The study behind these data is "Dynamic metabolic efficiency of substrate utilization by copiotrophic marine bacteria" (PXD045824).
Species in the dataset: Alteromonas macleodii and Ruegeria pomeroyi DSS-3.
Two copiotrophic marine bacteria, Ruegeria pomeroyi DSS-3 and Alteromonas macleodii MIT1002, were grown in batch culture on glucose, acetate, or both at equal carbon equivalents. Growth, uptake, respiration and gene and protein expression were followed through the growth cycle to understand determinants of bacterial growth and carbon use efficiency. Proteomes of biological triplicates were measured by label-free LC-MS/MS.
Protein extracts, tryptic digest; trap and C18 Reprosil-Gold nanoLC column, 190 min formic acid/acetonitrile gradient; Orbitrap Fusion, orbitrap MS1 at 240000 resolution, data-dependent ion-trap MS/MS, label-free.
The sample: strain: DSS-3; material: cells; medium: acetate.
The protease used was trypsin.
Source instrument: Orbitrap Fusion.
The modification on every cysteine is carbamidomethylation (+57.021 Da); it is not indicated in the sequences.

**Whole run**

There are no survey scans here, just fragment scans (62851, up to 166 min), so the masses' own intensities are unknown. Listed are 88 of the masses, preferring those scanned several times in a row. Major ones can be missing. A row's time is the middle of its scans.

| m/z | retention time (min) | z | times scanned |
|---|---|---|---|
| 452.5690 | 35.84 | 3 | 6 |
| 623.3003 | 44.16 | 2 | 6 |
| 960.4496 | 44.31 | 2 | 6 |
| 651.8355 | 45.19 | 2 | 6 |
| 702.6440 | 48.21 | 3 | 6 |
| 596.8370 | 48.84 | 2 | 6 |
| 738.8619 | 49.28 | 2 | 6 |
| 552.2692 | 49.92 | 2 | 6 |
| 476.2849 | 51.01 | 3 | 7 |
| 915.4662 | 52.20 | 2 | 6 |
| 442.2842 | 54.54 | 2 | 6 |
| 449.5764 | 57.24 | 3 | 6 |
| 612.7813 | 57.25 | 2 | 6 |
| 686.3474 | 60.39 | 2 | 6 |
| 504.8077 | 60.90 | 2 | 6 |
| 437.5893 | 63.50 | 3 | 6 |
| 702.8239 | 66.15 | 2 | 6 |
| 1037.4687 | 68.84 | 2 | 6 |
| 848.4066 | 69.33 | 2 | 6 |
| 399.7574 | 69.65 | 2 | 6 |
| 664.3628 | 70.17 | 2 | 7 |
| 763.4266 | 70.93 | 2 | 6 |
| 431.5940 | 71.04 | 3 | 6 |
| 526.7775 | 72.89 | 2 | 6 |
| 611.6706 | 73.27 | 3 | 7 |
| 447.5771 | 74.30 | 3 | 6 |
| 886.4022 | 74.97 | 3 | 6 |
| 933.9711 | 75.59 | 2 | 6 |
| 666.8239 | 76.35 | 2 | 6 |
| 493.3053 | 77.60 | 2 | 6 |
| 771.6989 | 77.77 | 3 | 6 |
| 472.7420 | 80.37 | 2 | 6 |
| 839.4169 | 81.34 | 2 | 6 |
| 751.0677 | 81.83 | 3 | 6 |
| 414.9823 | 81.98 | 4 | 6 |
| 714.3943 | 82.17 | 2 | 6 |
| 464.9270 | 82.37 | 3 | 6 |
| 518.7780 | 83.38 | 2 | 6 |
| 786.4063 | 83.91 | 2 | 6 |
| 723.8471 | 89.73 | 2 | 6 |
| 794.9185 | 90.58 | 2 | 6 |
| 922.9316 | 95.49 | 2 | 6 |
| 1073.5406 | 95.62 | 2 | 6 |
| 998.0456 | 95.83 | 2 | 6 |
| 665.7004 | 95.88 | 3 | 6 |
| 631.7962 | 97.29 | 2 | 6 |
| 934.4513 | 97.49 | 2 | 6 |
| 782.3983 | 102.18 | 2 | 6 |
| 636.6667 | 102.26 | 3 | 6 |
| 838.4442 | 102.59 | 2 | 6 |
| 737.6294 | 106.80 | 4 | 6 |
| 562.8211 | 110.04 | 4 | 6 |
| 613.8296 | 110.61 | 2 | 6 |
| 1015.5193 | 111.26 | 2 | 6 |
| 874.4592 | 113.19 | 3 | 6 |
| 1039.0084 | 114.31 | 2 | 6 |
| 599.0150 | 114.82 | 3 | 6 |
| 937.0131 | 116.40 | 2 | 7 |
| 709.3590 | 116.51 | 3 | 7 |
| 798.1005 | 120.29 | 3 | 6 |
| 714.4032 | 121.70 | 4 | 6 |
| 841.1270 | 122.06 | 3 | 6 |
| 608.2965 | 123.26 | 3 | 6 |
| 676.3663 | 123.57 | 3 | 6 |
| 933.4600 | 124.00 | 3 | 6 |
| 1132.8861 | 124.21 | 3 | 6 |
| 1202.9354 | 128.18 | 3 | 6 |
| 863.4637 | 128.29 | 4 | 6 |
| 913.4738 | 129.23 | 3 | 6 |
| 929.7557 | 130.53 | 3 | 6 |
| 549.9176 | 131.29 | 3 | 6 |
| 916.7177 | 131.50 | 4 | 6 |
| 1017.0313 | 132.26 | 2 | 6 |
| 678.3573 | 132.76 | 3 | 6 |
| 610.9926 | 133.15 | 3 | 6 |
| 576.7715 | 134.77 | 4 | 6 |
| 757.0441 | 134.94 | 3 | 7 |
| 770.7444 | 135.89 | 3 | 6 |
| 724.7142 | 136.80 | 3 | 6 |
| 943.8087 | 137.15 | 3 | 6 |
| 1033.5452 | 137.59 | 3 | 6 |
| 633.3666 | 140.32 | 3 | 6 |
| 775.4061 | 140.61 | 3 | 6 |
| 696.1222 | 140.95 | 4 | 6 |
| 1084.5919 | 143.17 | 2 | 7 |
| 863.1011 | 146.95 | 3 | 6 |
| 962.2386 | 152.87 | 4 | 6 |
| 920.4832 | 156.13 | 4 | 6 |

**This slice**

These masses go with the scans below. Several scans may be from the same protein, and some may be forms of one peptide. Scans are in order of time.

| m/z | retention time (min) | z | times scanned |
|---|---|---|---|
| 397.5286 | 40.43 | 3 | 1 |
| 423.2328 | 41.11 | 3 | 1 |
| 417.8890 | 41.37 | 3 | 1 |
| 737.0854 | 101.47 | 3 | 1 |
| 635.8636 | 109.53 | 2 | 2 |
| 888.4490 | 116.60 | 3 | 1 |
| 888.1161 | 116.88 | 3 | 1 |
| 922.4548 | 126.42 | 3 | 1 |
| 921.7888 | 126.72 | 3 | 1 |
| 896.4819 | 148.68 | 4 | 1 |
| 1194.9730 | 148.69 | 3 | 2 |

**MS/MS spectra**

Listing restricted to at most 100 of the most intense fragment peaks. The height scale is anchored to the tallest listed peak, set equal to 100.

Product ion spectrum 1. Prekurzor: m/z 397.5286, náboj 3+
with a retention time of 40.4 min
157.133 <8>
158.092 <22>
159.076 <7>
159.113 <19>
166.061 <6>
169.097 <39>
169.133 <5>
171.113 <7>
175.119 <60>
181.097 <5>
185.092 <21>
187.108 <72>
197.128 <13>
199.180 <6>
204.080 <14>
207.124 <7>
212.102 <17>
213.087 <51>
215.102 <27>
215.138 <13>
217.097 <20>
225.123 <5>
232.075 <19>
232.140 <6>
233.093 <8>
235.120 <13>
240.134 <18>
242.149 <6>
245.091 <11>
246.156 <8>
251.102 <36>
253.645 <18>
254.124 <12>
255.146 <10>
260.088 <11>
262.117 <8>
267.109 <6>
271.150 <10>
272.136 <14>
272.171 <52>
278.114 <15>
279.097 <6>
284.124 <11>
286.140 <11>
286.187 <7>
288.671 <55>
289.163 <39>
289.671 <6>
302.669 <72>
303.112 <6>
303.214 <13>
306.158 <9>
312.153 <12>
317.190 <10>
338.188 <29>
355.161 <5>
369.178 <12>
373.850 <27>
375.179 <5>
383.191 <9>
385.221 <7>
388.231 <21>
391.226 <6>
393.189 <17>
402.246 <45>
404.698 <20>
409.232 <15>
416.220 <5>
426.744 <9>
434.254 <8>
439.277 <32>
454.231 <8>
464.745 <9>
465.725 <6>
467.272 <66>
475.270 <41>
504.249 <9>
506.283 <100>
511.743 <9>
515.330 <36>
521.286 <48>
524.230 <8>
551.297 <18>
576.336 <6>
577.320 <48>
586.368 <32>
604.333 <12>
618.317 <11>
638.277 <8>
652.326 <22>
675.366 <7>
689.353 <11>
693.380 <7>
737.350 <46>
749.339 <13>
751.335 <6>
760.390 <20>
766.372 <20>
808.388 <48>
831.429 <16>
Potential peptides: {"APDVACAPHPR": "99%"}
From: Benzoate-coenzyme A ligase, putative (SPO2069, Q5LRQ6)
Assigned peaks: y1-NH3 (158.092) | b2 (169.097) | y1 (175.119) | y4^2+ (253.645) | y2-NH3 (255.146) | y2 (272.171) | b3 (284.124) | internal DVA (286.140) | y5^2+ (289.163) | internal ACA (303.112) | internal APH (306.158) | internal PDV (312.153) | y6^2+ (369.178) | y10^3+ (373.850) | b4 (383.191) | y7^2+ (404.698) | y3 (409.232) | b5 (454.231) | y4 (506.283) | y9^2+ (511.743) | y5 (577.320) | y6 (737.350) | y7 (808.388)
Probable second peptide in the scan: FNPAAAGEEKR/3 at m/z 397.20, with b2 (262.117) | y2 (303.214) | y5 (618.317) | y6 (689.353) | y7 (760.390) | y8 (831.429)

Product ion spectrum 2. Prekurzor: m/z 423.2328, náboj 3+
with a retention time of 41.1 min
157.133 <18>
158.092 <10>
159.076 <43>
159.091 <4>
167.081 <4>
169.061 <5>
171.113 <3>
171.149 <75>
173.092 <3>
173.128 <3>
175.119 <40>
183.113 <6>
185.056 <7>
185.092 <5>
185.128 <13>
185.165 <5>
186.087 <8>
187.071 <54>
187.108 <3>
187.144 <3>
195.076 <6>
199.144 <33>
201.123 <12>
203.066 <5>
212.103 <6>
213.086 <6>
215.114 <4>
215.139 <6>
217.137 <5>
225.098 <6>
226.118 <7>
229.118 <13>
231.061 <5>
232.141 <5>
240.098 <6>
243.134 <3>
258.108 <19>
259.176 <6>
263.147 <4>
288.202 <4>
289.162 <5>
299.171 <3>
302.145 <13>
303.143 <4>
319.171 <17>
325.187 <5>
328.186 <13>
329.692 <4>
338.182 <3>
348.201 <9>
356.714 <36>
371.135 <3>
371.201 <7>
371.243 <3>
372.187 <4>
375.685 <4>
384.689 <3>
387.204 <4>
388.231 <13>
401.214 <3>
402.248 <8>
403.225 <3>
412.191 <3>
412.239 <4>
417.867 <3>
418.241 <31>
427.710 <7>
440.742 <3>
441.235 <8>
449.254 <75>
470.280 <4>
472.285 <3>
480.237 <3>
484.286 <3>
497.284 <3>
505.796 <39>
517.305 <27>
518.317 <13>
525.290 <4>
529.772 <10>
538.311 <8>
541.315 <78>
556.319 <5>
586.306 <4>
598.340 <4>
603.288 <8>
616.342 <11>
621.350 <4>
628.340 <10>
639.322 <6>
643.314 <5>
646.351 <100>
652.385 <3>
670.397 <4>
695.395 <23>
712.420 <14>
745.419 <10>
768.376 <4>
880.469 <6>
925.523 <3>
Potential peptides: {"GEALGQPQVGRR": "99%"}
From: Benzoate-coenzyme A ligase, putative (SPO2069, Q5LRQ6)
Assigned peaks: y1-NH3 (158.092) | a2 (159.076) | b2-H2O (169.061) | y1 (175.119) | b2 (187.071) | b3-H2O (240.098) | b3 (258.108) | internal LGQ (299.171) | internal PQV (325.187) | y6-NH3^2+ (348.201) | y6^2+ (356.714) | y8-NH3^2+ (440.742) | y8^2+ (449.254) | y4-NH3 (470.280) | y9-NH3^2+ (497.284) | y9^2+ (505.796) | internal PQVGR (538.311) | y10^2+ (541.315) | y5-NH3 (598.340) | y6-NH3 (695.395) | y6 (712.420)
Probable second peptide in the scan: VVEVVSGR/2 at m/z 422.75, with b2 (199.144) | y2 (232.141) | y3 (319.171) | b3 (328.186) | y4 (418.241) | y6 (646.351) | y7 (745.419)

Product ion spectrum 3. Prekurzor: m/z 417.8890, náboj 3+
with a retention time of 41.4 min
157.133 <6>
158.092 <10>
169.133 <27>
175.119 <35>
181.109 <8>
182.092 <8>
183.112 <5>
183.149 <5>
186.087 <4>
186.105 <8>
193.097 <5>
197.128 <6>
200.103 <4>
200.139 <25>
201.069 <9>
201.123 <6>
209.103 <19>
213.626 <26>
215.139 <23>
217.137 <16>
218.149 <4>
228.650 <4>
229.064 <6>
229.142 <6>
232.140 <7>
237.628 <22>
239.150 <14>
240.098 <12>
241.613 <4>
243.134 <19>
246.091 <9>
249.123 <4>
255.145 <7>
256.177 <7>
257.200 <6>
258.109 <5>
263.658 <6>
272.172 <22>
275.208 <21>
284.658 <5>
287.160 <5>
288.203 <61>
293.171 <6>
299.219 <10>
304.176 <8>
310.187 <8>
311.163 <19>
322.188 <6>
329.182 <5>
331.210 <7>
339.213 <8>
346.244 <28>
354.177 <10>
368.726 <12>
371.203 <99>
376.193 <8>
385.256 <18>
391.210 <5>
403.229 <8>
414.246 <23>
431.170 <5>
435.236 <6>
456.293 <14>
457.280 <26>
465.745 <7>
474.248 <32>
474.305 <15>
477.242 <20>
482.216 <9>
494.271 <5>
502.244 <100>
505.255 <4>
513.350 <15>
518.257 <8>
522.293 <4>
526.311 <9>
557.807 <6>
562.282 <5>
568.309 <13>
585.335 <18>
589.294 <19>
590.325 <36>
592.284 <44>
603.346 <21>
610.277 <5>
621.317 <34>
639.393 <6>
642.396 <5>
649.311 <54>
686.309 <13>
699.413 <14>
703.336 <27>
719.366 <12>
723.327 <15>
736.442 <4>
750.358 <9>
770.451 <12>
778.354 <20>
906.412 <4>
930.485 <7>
Potential peptides: {"HALCAGEKLPR": "90%"}
From: Benzoate-coenzyme A ligase, putative (SPO2069, Q5LRQ6)
Assigned peaks: y1-NH3 (158.092) | y1 (175.119) | a2 (181.109) | b2 (209.103) | b4^2+ (241.613) | y2-NH3 (255.145) | y2 (272.172) | b3-H2O (304.176) | b3 (322.188) | y3 (385.256) | y8^2+ (465.745) | b4 (482.216) | y4 (513.350) | y10^2+ (557.807) | b6 (610.277) | y5 (642.396) | y6 (699.413) | y7 (770.451) | y8 (930.485)
Probable second peptide in the scan: VRDMFEQAKK/3 at m/z 417.89, with b2 (256.177) | y2 (275.208) | y3 (346.244) | b3 (371.203) | y4 (474.305) | b4 (502.244) | y5 (603.346) | b5 (649.311) | b6 (778.354) | b7 (906.412)

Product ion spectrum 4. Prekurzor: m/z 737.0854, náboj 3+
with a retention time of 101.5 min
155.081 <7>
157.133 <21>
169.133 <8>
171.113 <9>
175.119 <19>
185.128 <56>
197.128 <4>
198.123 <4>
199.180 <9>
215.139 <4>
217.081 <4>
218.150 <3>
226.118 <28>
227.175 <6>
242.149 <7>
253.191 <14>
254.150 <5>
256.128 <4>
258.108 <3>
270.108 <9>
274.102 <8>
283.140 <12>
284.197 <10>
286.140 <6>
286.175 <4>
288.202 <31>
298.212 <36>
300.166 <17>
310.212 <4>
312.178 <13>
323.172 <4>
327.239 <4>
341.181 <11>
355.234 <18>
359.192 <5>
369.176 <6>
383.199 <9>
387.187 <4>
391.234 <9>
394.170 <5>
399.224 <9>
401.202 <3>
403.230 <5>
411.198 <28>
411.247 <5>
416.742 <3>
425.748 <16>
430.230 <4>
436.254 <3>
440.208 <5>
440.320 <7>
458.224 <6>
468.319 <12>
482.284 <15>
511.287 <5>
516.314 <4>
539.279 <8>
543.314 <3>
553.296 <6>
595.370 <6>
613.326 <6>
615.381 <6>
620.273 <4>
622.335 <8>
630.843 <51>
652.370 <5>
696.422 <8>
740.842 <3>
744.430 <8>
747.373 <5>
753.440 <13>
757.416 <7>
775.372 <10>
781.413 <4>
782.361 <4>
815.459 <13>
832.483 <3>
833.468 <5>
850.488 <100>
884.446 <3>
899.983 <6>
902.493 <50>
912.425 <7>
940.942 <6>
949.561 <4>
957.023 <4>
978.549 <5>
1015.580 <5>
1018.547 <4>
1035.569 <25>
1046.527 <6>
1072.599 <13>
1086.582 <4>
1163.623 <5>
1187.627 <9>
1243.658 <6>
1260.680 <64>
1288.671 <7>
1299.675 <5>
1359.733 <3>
Potential peptides: {"IAILGLDGPVPQGQPGTIAVHR": "99%"}
From: Benzoate-coenzyme A ligase, putative (SPO2069, Q5LRQ6)
Assigned peaks: internal GP (155.081) | a2 (157.133) | internal PV-CO (169.133) | internal LG (171.113) | y1 (175.119) | b2 (185.128) | internal PV (197.128) | internal PQ-CO (198.123) | internal IL-CO (199.180) | internal TI (215.139) | internal PQ (226.118) | internal IL (227.175) | internal GPV (254.150) | internal PGT (256.128) | internal DGP (270.108) | internal PQG (283.140) | internal ILG (284.197) | internal GLD (286.140) | b3 (298.212) | y2 (312.178) | internal AILG (355.234) | internal DGPV (369.176) | internal LGLD (399.224) | internal PQGQ (411.198) | y3 (411.247) | y8-H2O^2+ (416.742) | y8^2+ (425.748) | a5 (440.320) | b5 (468.319) | y4 (482.284) | y5 (595.370) | y12-NH3^2+ (622.335) | y12^2+ (630.843) | b7 (696.422) | y15^2+ (757.416) | y8-NH3 (833.468) | y18^2+ (899.983) | y9 (978.549) | y10-NH3 (1018.547) | y10 (1035.569) | y11 (1163.623) | y12-NH3 (1243.658) | y12 (1260.680)
Probable second peptide in the scan: LATDGISAEVIDLR/2 at m/z 736.90, with b3 (286.175) | y2 (288.202) | b4 (401.202) | y3 (403.230) | b5 (458.224) | y4 (516.314) | y5 (615.381) | y6 (744.430) | y7 (815.459) | y8 (902.493) | y9 (1015.580) | y10 (1072.599) | y11 (1187.627) | y12 (1288.671)

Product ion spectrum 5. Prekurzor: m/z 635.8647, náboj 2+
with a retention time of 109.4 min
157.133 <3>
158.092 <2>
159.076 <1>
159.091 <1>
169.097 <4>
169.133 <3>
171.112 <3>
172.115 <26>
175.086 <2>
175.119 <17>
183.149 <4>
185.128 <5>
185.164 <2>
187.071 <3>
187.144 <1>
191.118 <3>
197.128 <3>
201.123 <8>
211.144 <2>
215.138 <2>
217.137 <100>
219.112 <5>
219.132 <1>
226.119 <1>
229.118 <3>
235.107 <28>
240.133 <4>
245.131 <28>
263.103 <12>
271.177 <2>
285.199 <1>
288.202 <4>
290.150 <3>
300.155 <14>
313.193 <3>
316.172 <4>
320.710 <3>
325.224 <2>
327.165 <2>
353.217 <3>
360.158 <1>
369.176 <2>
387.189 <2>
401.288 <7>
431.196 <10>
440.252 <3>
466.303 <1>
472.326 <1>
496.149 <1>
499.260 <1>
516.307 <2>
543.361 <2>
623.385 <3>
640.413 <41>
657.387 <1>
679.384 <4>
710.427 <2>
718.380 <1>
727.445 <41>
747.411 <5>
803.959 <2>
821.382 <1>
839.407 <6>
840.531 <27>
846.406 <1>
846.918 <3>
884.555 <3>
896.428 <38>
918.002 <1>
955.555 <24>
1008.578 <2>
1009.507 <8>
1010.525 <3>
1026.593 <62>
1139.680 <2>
Potential peptides: {"MIADLSPAAILR": "99%"}
From: Benzoate-coenzyme A ligase, putative (SPO2069, Q5LRQ6)
Assigned peaks: internal IA-CO (157.133) | y1-NH3 (158.092) | internal AD-CO (159.076) | internal PA (169.097) | y1 (175.119) | internal IA (185.128) | internal AD (187.071) | internal LS (201.123) | a2 (217.137) | internal DL (229.118) | internal PAA (240.133) | b2 (245.131) | y2-NH3 (271.177) | y2 (288.202) | internal IAD (300.155) | b3 (316.172) | y6^2+ (320.710) | internal SPAA (327.165) | internal PAAI (353.217) | internal ADLS (387.189) | y3 (401.288) | b4 (431.196) | internal PAAIL (466.303) | y4 (472.326) | y5 (543.361) | y6-NH3 (623.385) | y6 (640.413) | y7 (727.445) | y8 (840.531) | y9 (955.555) | y10-H2O (1008.578) | y10 (1026.593) | y11 (1139.680)

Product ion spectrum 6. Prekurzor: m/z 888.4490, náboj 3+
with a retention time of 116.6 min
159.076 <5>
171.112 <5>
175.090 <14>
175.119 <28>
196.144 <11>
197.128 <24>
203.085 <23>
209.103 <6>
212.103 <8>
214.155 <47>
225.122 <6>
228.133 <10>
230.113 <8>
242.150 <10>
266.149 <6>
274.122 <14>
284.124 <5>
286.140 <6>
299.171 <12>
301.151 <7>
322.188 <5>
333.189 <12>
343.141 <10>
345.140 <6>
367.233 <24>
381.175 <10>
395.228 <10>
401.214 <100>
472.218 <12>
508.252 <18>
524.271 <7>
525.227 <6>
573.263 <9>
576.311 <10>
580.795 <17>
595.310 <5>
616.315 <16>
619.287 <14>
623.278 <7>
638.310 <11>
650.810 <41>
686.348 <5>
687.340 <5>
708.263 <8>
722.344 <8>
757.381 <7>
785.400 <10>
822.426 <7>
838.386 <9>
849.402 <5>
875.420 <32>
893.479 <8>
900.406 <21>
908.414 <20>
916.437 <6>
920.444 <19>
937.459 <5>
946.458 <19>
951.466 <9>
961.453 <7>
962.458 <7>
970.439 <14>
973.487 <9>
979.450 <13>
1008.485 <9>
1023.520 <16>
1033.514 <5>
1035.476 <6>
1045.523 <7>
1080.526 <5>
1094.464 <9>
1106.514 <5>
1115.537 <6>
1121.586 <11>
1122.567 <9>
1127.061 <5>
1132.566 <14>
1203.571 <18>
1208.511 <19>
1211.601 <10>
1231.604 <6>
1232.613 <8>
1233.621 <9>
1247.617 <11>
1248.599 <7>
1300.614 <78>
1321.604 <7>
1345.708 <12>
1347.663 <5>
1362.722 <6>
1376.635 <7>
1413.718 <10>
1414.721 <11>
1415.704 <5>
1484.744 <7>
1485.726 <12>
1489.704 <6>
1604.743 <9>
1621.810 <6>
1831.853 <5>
Potential peptides: {"QIGIEALNAMHALPPADYALGDPER with an M+1 precursor": "99%"}
From: Benzoate-coenzyme A ligase, putative (SPO2069, Q5LRQ6)
Assigned peaks: internal IG (171.112) | internal AM-CO (175.090) | y1 (175.119) | internal AM (203.085) | internal HA (209.103) | a2 (214.155) | b2-NH3 (225.122) | internal LN (228.133) | b2 (242.150) | internal PPA (266.149) | internal PAD (284.124) | internal LGD (286.140) | b3 (299.171) | internal HAL (322.188) | internal PPAD (381.175) | b4-NH3 (395.228) | y3 (401.214) | b5-NH3 (524.271) | y5 (573.263) | b11-H2O^2+ (580.795) | b6-NH3 (595.310) | b12-H2O^2+ (616.315) | y12^2+ (650.810) | y6 (686.348) | y7 (757.381) | b8-NH3 (822.426) | b9-NH3 (893.479) | y8 (920.444) | b10-H2O (1023.520) | y9 (1035.476) | y10 (1106.514) | b22-H2O^2+ (1122.567) | y11 (1203.571) | b12-NH3 (1232.613) | b12-NH3 isotope (1233.621) | y12 (1300.614) | b13-NH3 (1345.708) | b13 (1362.722) | y13 (1413.718) | y13 isotope (1414.721) | y14 (1484.744) | y15 (1621.810)

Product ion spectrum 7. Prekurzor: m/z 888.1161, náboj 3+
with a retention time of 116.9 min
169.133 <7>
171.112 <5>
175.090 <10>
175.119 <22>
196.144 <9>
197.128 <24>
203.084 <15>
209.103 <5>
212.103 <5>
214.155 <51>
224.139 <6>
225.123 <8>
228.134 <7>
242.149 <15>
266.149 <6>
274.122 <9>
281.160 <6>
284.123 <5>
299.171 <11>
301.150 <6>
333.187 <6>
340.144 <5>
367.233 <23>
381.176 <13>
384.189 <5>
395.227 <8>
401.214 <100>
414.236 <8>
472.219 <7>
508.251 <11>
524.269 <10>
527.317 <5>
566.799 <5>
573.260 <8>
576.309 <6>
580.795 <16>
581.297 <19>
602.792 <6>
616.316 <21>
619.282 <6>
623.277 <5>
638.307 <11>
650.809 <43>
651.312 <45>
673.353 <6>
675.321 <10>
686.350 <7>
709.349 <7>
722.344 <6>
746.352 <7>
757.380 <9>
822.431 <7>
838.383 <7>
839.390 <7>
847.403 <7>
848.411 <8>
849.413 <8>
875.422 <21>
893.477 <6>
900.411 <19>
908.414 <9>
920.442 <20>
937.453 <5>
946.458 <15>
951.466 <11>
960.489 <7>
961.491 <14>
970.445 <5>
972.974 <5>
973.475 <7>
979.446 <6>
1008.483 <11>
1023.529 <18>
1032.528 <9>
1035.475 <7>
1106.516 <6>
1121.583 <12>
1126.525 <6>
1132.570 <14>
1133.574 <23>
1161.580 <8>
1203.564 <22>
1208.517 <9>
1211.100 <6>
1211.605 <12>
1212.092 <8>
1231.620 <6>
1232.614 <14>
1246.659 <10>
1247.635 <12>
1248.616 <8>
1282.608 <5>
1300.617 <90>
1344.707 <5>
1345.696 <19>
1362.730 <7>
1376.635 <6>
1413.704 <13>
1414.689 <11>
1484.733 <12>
Potential peptides: {"QIGIEALNAMHALPPADYALGDPER": "99%"}
From: Benzoate-coenzyme A ligase, putative (SPO2069, Q5LRQ6)
Assigned peaks: internal IG (171.112) | y1 (175.119) | internal HA (209.103) | a2 (214.155) | b2-H2O (224.139) | b2-NH3 (225.123) | internal LN (228.134) | b2 (242.149) | internal PPA (266.149) | b3-H2O (281.160) | internal PAD (284.123) | b3 (299.171) | internal AMH (340.144) | internal PPAD (381.176) | y3-NH3 (384.189) | b4-NH3 (395.227) | y3 (401.214) | b5-NH3 (524.269) | y5 (573.260) | b11-H2O^2+ (580.795) | b11-NH3^2+ (581.297) | b12-H2O^2+ (616.316) | y12^2+ (650.809) | y12^2+ isotope (651.312) | b13-NH3^2+ (673.353) | y6 (686.350) | y7 (757.380) | b8-NH3 (822.431) | b9-NH3 (893.477) | y8 (920.442) | b10-H2O (1023.529) | y9 (1035.475) | y10 (1106.516) | b11-NH3 (1161.580) | y11 (1203.564) | y23^2+ (1211.100) | y23^2+ isotope (1211.605) | b12-H2O (1231.620) | b12-NH3 (1232.614) | y12-H2O (1282.608) | y12 (1300.617) | b13-H2O (1344.707) | b13-NH3 (1345.696) | b13 (1362.730) | y13 (1413.704) | y14 (1484.733)
Probable second peptide in the scan: MAASAADVINLDLEDSVAPSDKDSAR/3 at m/z 887.76, with b2 (203.084) | b3 (274.122) | y3 (333.187) | y5 (576.309) | y8 (875.422) | y9 (946.458) | y13 (1376.635) | b14 (1414.689)

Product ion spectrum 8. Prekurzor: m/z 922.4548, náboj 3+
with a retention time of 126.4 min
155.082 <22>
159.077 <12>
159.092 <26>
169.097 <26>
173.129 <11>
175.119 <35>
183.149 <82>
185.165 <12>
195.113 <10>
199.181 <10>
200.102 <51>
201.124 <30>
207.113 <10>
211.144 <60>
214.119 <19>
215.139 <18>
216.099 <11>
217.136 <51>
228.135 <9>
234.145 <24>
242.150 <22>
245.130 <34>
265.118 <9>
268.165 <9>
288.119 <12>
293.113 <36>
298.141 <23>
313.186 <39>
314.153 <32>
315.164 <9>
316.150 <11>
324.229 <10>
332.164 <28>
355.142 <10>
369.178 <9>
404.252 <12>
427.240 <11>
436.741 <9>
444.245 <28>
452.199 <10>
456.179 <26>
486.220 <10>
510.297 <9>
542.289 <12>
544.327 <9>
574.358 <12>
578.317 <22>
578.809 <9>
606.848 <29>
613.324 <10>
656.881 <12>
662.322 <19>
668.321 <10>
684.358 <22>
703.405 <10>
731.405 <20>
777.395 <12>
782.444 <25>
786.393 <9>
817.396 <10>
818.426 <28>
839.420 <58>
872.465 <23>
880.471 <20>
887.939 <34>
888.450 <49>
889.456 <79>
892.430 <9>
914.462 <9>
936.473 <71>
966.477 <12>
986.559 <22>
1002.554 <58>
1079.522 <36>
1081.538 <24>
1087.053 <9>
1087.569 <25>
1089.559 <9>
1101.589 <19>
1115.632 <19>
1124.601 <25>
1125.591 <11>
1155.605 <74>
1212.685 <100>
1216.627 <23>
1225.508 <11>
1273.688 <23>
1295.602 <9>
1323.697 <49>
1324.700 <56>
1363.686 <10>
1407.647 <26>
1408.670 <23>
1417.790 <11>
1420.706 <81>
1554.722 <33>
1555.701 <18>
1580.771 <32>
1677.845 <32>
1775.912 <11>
Potential peptides: {"MLSIFDQGPPPPCPAPFNLAAHVMR with an M+2 precursor": "98%"}
From: Benzoate-coenzyme A ligase, putative (SPO2069, Q5LRQ6)
Assigned peaks: y1 (175.119) | a2 (217.136) | b2 (245.130) | b3-H2O (314.153) | b3 (332.164) | internal PPC (355.142) | b4-H2O (427.240) | internal PPPC (452.199) | y4 (542.289) | y10^2+ (578.317) | y5 (613.324) | y6 (684.358) | b7-H2O (817.396) | y15^2+ (839.420) | y16^2+ (887.939) | b8 (892.430) | y17^2+ (936.473) | y10 (1155.605) | y22^2+ (1216.627) | y12 (1323.697) | y12 isotope (1324.700) | y14 (1580.771) | y15 (1677.845)

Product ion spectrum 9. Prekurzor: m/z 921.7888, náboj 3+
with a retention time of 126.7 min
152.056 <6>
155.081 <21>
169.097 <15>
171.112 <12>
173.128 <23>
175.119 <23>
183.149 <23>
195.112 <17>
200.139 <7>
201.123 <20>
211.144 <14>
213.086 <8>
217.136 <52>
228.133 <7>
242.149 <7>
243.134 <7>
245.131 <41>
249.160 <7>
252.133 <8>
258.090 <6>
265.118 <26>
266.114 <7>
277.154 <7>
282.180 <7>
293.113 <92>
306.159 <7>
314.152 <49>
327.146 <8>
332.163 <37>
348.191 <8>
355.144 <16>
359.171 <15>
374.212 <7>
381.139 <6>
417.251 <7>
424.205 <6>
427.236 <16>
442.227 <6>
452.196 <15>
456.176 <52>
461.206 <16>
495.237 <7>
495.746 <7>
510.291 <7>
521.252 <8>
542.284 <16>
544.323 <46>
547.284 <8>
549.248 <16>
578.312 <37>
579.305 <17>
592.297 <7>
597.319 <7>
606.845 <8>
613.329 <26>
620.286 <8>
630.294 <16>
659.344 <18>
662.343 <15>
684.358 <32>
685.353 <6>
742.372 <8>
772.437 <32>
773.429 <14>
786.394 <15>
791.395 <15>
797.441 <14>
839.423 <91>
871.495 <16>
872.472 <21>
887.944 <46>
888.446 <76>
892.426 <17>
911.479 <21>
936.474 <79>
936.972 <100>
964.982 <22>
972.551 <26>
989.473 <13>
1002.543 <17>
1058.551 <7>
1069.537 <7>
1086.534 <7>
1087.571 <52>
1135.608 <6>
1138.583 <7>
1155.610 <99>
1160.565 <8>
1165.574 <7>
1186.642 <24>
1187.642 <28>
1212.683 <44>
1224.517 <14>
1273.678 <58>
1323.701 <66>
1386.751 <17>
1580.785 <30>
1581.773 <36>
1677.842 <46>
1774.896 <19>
Potential peptides: {"MLSIFDQGPPPPCPAPFNLAAHVMR": "99%"}
From: Benzoate-coenzyme A ligase, putative (SPO2069, Q5LRQ6)
Assigned peaks: internal GP (155.081) | internal PA (169.097) | internal LS-CO (173.128) | y1 (175.119) | internal PP (195.112) | internal NL-CO (200.139) | internal LS (201.123) | a2 (217.136) | internal NL (228.133) | b2 (245.131) | internal GPP (252.133) | internal PC (258.090) | y2 (306.159) | b3-H2O (314.152) | b3 (332.163) | internal SIF (348.191) | internal PPC (355.144) | internal PFN (359.171) | b4-H2O (427.236) | internal PPPC (452.196) | y4 (542.284) | internal PPPPC (549.248) | y10^2+ (578.312) | y5 (613.329) | internal PPPCPA (620.286) | y12^2+ (662.343) | y6 (684.358) | y13^2+ (742.372) | y7 (797.441) | y15^2+ (839.423) | y16^2+ (887.944) | y16^2+ isotope (888.446) | b8 (892.426) | y8 (911.479) | y17^2+ (936.474) | y17^2+ isotope (936.972) | y18^2+ (964.982) | b9 (989.473) | y9 (1058.551) | b10 (1086.534) | y10-NH3 (1138.583) | y10 (1155.610) | b11-H2O (1165.574) | y12 (1323.701) | y14 (1580.785) | y15 (1677.842) | y16 (1774.896)

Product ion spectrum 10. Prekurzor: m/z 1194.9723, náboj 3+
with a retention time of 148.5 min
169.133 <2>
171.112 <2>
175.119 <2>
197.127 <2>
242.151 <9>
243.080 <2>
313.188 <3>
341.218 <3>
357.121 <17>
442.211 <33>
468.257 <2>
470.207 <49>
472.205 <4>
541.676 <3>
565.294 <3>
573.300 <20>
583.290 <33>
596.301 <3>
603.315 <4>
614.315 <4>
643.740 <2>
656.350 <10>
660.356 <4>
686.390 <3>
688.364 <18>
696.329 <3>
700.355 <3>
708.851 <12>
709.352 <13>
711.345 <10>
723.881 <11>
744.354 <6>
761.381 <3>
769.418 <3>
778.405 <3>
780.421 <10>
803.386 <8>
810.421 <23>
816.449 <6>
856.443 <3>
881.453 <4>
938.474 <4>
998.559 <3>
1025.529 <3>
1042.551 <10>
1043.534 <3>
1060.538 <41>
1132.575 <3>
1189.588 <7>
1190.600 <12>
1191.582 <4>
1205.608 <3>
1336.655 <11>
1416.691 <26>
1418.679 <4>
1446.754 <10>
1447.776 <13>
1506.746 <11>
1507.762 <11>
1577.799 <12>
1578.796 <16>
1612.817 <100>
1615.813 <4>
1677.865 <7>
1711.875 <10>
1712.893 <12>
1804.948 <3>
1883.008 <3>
Potential peptides: {"LGNTVEFPIAYLGAIAAGIVPVPTSSQLTEPETAR": "90%"}
From: Benzoate-coenzyme A ligase, putative (SPO2069, Q5LRQ6)
Assigned peaks: b2 (171.112) | y1 (175.119) | internal LGA (242.151) | internal GAIA (313.188) | internal AGIV (341.218) | y5 (573.300) | b6-H2O (596.301) | b6 (614.315) | y13^2+ (708.851) | y13^2+ isotope (709.352) | b7-NH3 (744.354) | b7 (761.381) | y7 (803.386) | y16^2+ (856.443) | b10-NH3 (1025.529) | b10 (1042.551) | b11 (1205.608) | y13 (1416.691) | b14 (1446.754) | y15 (1612.817) | y16 (1711.875)

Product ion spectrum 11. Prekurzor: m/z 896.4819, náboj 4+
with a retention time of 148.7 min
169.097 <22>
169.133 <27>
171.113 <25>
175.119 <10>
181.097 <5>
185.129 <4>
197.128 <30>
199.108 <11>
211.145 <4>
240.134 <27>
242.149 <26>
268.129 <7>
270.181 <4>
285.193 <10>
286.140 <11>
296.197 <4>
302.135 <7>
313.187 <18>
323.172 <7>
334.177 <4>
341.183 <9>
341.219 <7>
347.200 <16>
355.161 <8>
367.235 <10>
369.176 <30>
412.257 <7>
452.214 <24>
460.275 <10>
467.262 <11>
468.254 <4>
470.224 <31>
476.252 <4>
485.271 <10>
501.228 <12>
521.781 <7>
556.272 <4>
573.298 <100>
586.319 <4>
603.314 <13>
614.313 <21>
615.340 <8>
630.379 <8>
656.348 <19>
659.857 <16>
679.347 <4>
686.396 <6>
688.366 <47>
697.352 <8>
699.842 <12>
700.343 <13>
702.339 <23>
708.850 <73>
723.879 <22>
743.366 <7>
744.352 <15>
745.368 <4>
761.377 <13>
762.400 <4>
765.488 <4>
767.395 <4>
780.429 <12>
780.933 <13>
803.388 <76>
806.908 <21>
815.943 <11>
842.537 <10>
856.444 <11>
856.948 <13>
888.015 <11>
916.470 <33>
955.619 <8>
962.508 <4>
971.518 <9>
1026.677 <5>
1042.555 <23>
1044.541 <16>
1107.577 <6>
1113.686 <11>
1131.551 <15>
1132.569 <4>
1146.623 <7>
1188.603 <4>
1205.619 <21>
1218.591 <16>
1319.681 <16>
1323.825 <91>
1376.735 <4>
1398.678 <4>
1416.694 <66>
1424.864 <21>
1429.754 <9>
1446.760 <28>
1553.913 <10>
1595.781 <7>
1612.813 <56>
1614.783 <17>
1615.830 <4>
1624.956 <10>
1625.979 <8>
Same neutral mass as scan 10, at another charge and at about the same time. Shared peaks include that scan's b14, y1, y5, y7, y13, y13^2+, y15 and y16^2+.
Potential peptides: {"LGNTVEFPIAYLGAIAAGIVPVPTSSQLTEPETAR": "99%"}
From: Benzoate-coenzyme A ligase, putative (SPO2069, Q5LRQ6)
Assigned peaks: internal VP-CO (169.133) | b2 (171.113) | y1 (175.119) | internal PT-H2O (181.097) | internal IA (185.129) | internal VP (197.128) | internal PT (199.108) | internal PI (211.145) | internal QL (242.149) | b3-NH3 (268.129) | internal GIV (270.181) | internal PTS (286.140) | internal VPV (296.197) | internal ETA (302.135) | internal GAIA (313.187) | internal YLG (334.177) | internal AGIV (341.219) | y3 (347.200) | internal GIVP (367.235) | b4-NH3 (369.176) | b5-H2O (467.262) | b5 (485.271) | internal PTSSQ (501.228) | y5-NH3 (556.272) | y5 (573.298) | a6 (586.319) | b6 (614.313) | y13-H2O^2+ (699.842) | y13-NH3^2+ (700.343) | y6 (702.339) | y13^2+ (708.850) | b7-H2O (743.366) | b7-NH3 (744.352) | b7 (761.377) | y7 (803.388) | y15^2+ (806.908) | y16^2+ (856.444) | y16^2+ isotope (856.948) | y8 (916.470) | b9 (971.518) | b10 (1042.555) | y10 (1131.551) | b11 (1205.619) | y11 (1218.591) | y13-H2O (1398.678) | y13 (1416.694) | b14 (1446.760) | y15-NH3 (1595.781) | y15 (1612.813)

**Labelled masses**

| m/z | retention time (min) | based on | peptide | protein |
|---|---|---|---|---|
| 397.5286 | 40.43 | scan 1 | APDVACAPHPR | Benzoate-coenzyme A ligase, putative (Q5LRQ6) |
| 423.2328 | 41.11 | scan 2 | GEALGQPQVGRR | Benzoate-coenzyme A ligase, putative (Q5LRQ6) |
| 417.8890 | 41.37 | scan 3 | HALCAGEKLPR | Benzoate-coenzyme A ligase, putative (Q5LRQ6) |
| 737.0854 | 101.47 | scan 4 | IAILGLDGPVPQGQPGTIAVHR | Benzoate-coenzyme A ligase, putative (Q5LRQ6) |
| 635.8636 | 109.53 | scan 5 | MIADLSPAAILR | Benzoate-coenzyme A ligase, putative (Q5LRQ6) |
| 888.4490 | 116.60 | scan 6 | QIGIEALNAMHALPPADYALGDPER with an M+1 precursor | Benzoate-coenzyme A ligase, putative (Q5LRQ6) |
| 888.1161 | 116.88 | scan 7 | QIGIEALNAMHALPPADYALGDPER | Benzoate-coenzyme A ligase, putative (Q5LRQ6) |
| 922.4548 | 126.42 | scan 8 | MLSIFDQGPPPPCPAPFNLAAHVMR with an M+2 precursor | Benzoate-coenzyme A ligase, putative (Q5LRQ6) |
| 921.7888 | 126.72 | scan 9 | MLSIFDQGPPPPCPAPFNLAAHVMR | Benzoate-coenzyme A ligase, putative (Q5LRQ6) |
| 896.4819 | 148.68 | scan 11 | LGNTVEFPIAYLGAIAAGIVPVPTSSQLTEPETAR | Benzoate-coenzyme A ligase, putative (Q5LRQ6) |
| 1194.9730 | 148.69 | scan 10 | LGNTVEFPIAYLGAIAAGIVPVPTSSQLTEPETAR | Benzoate-coenzyme A ligase, putative (Q5LRQ6) |

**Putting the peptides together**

- Scans 1, 2, 3, 4, 5, 6, 7, 8, 9, 10 and 11: 8 peptides of Benzoate-coenzyme A ligase, putative (SPO2069, Q5LRQ6). These scans cover residues 1-25, 78-160, 277-287 and 324-357 of its 505 residues.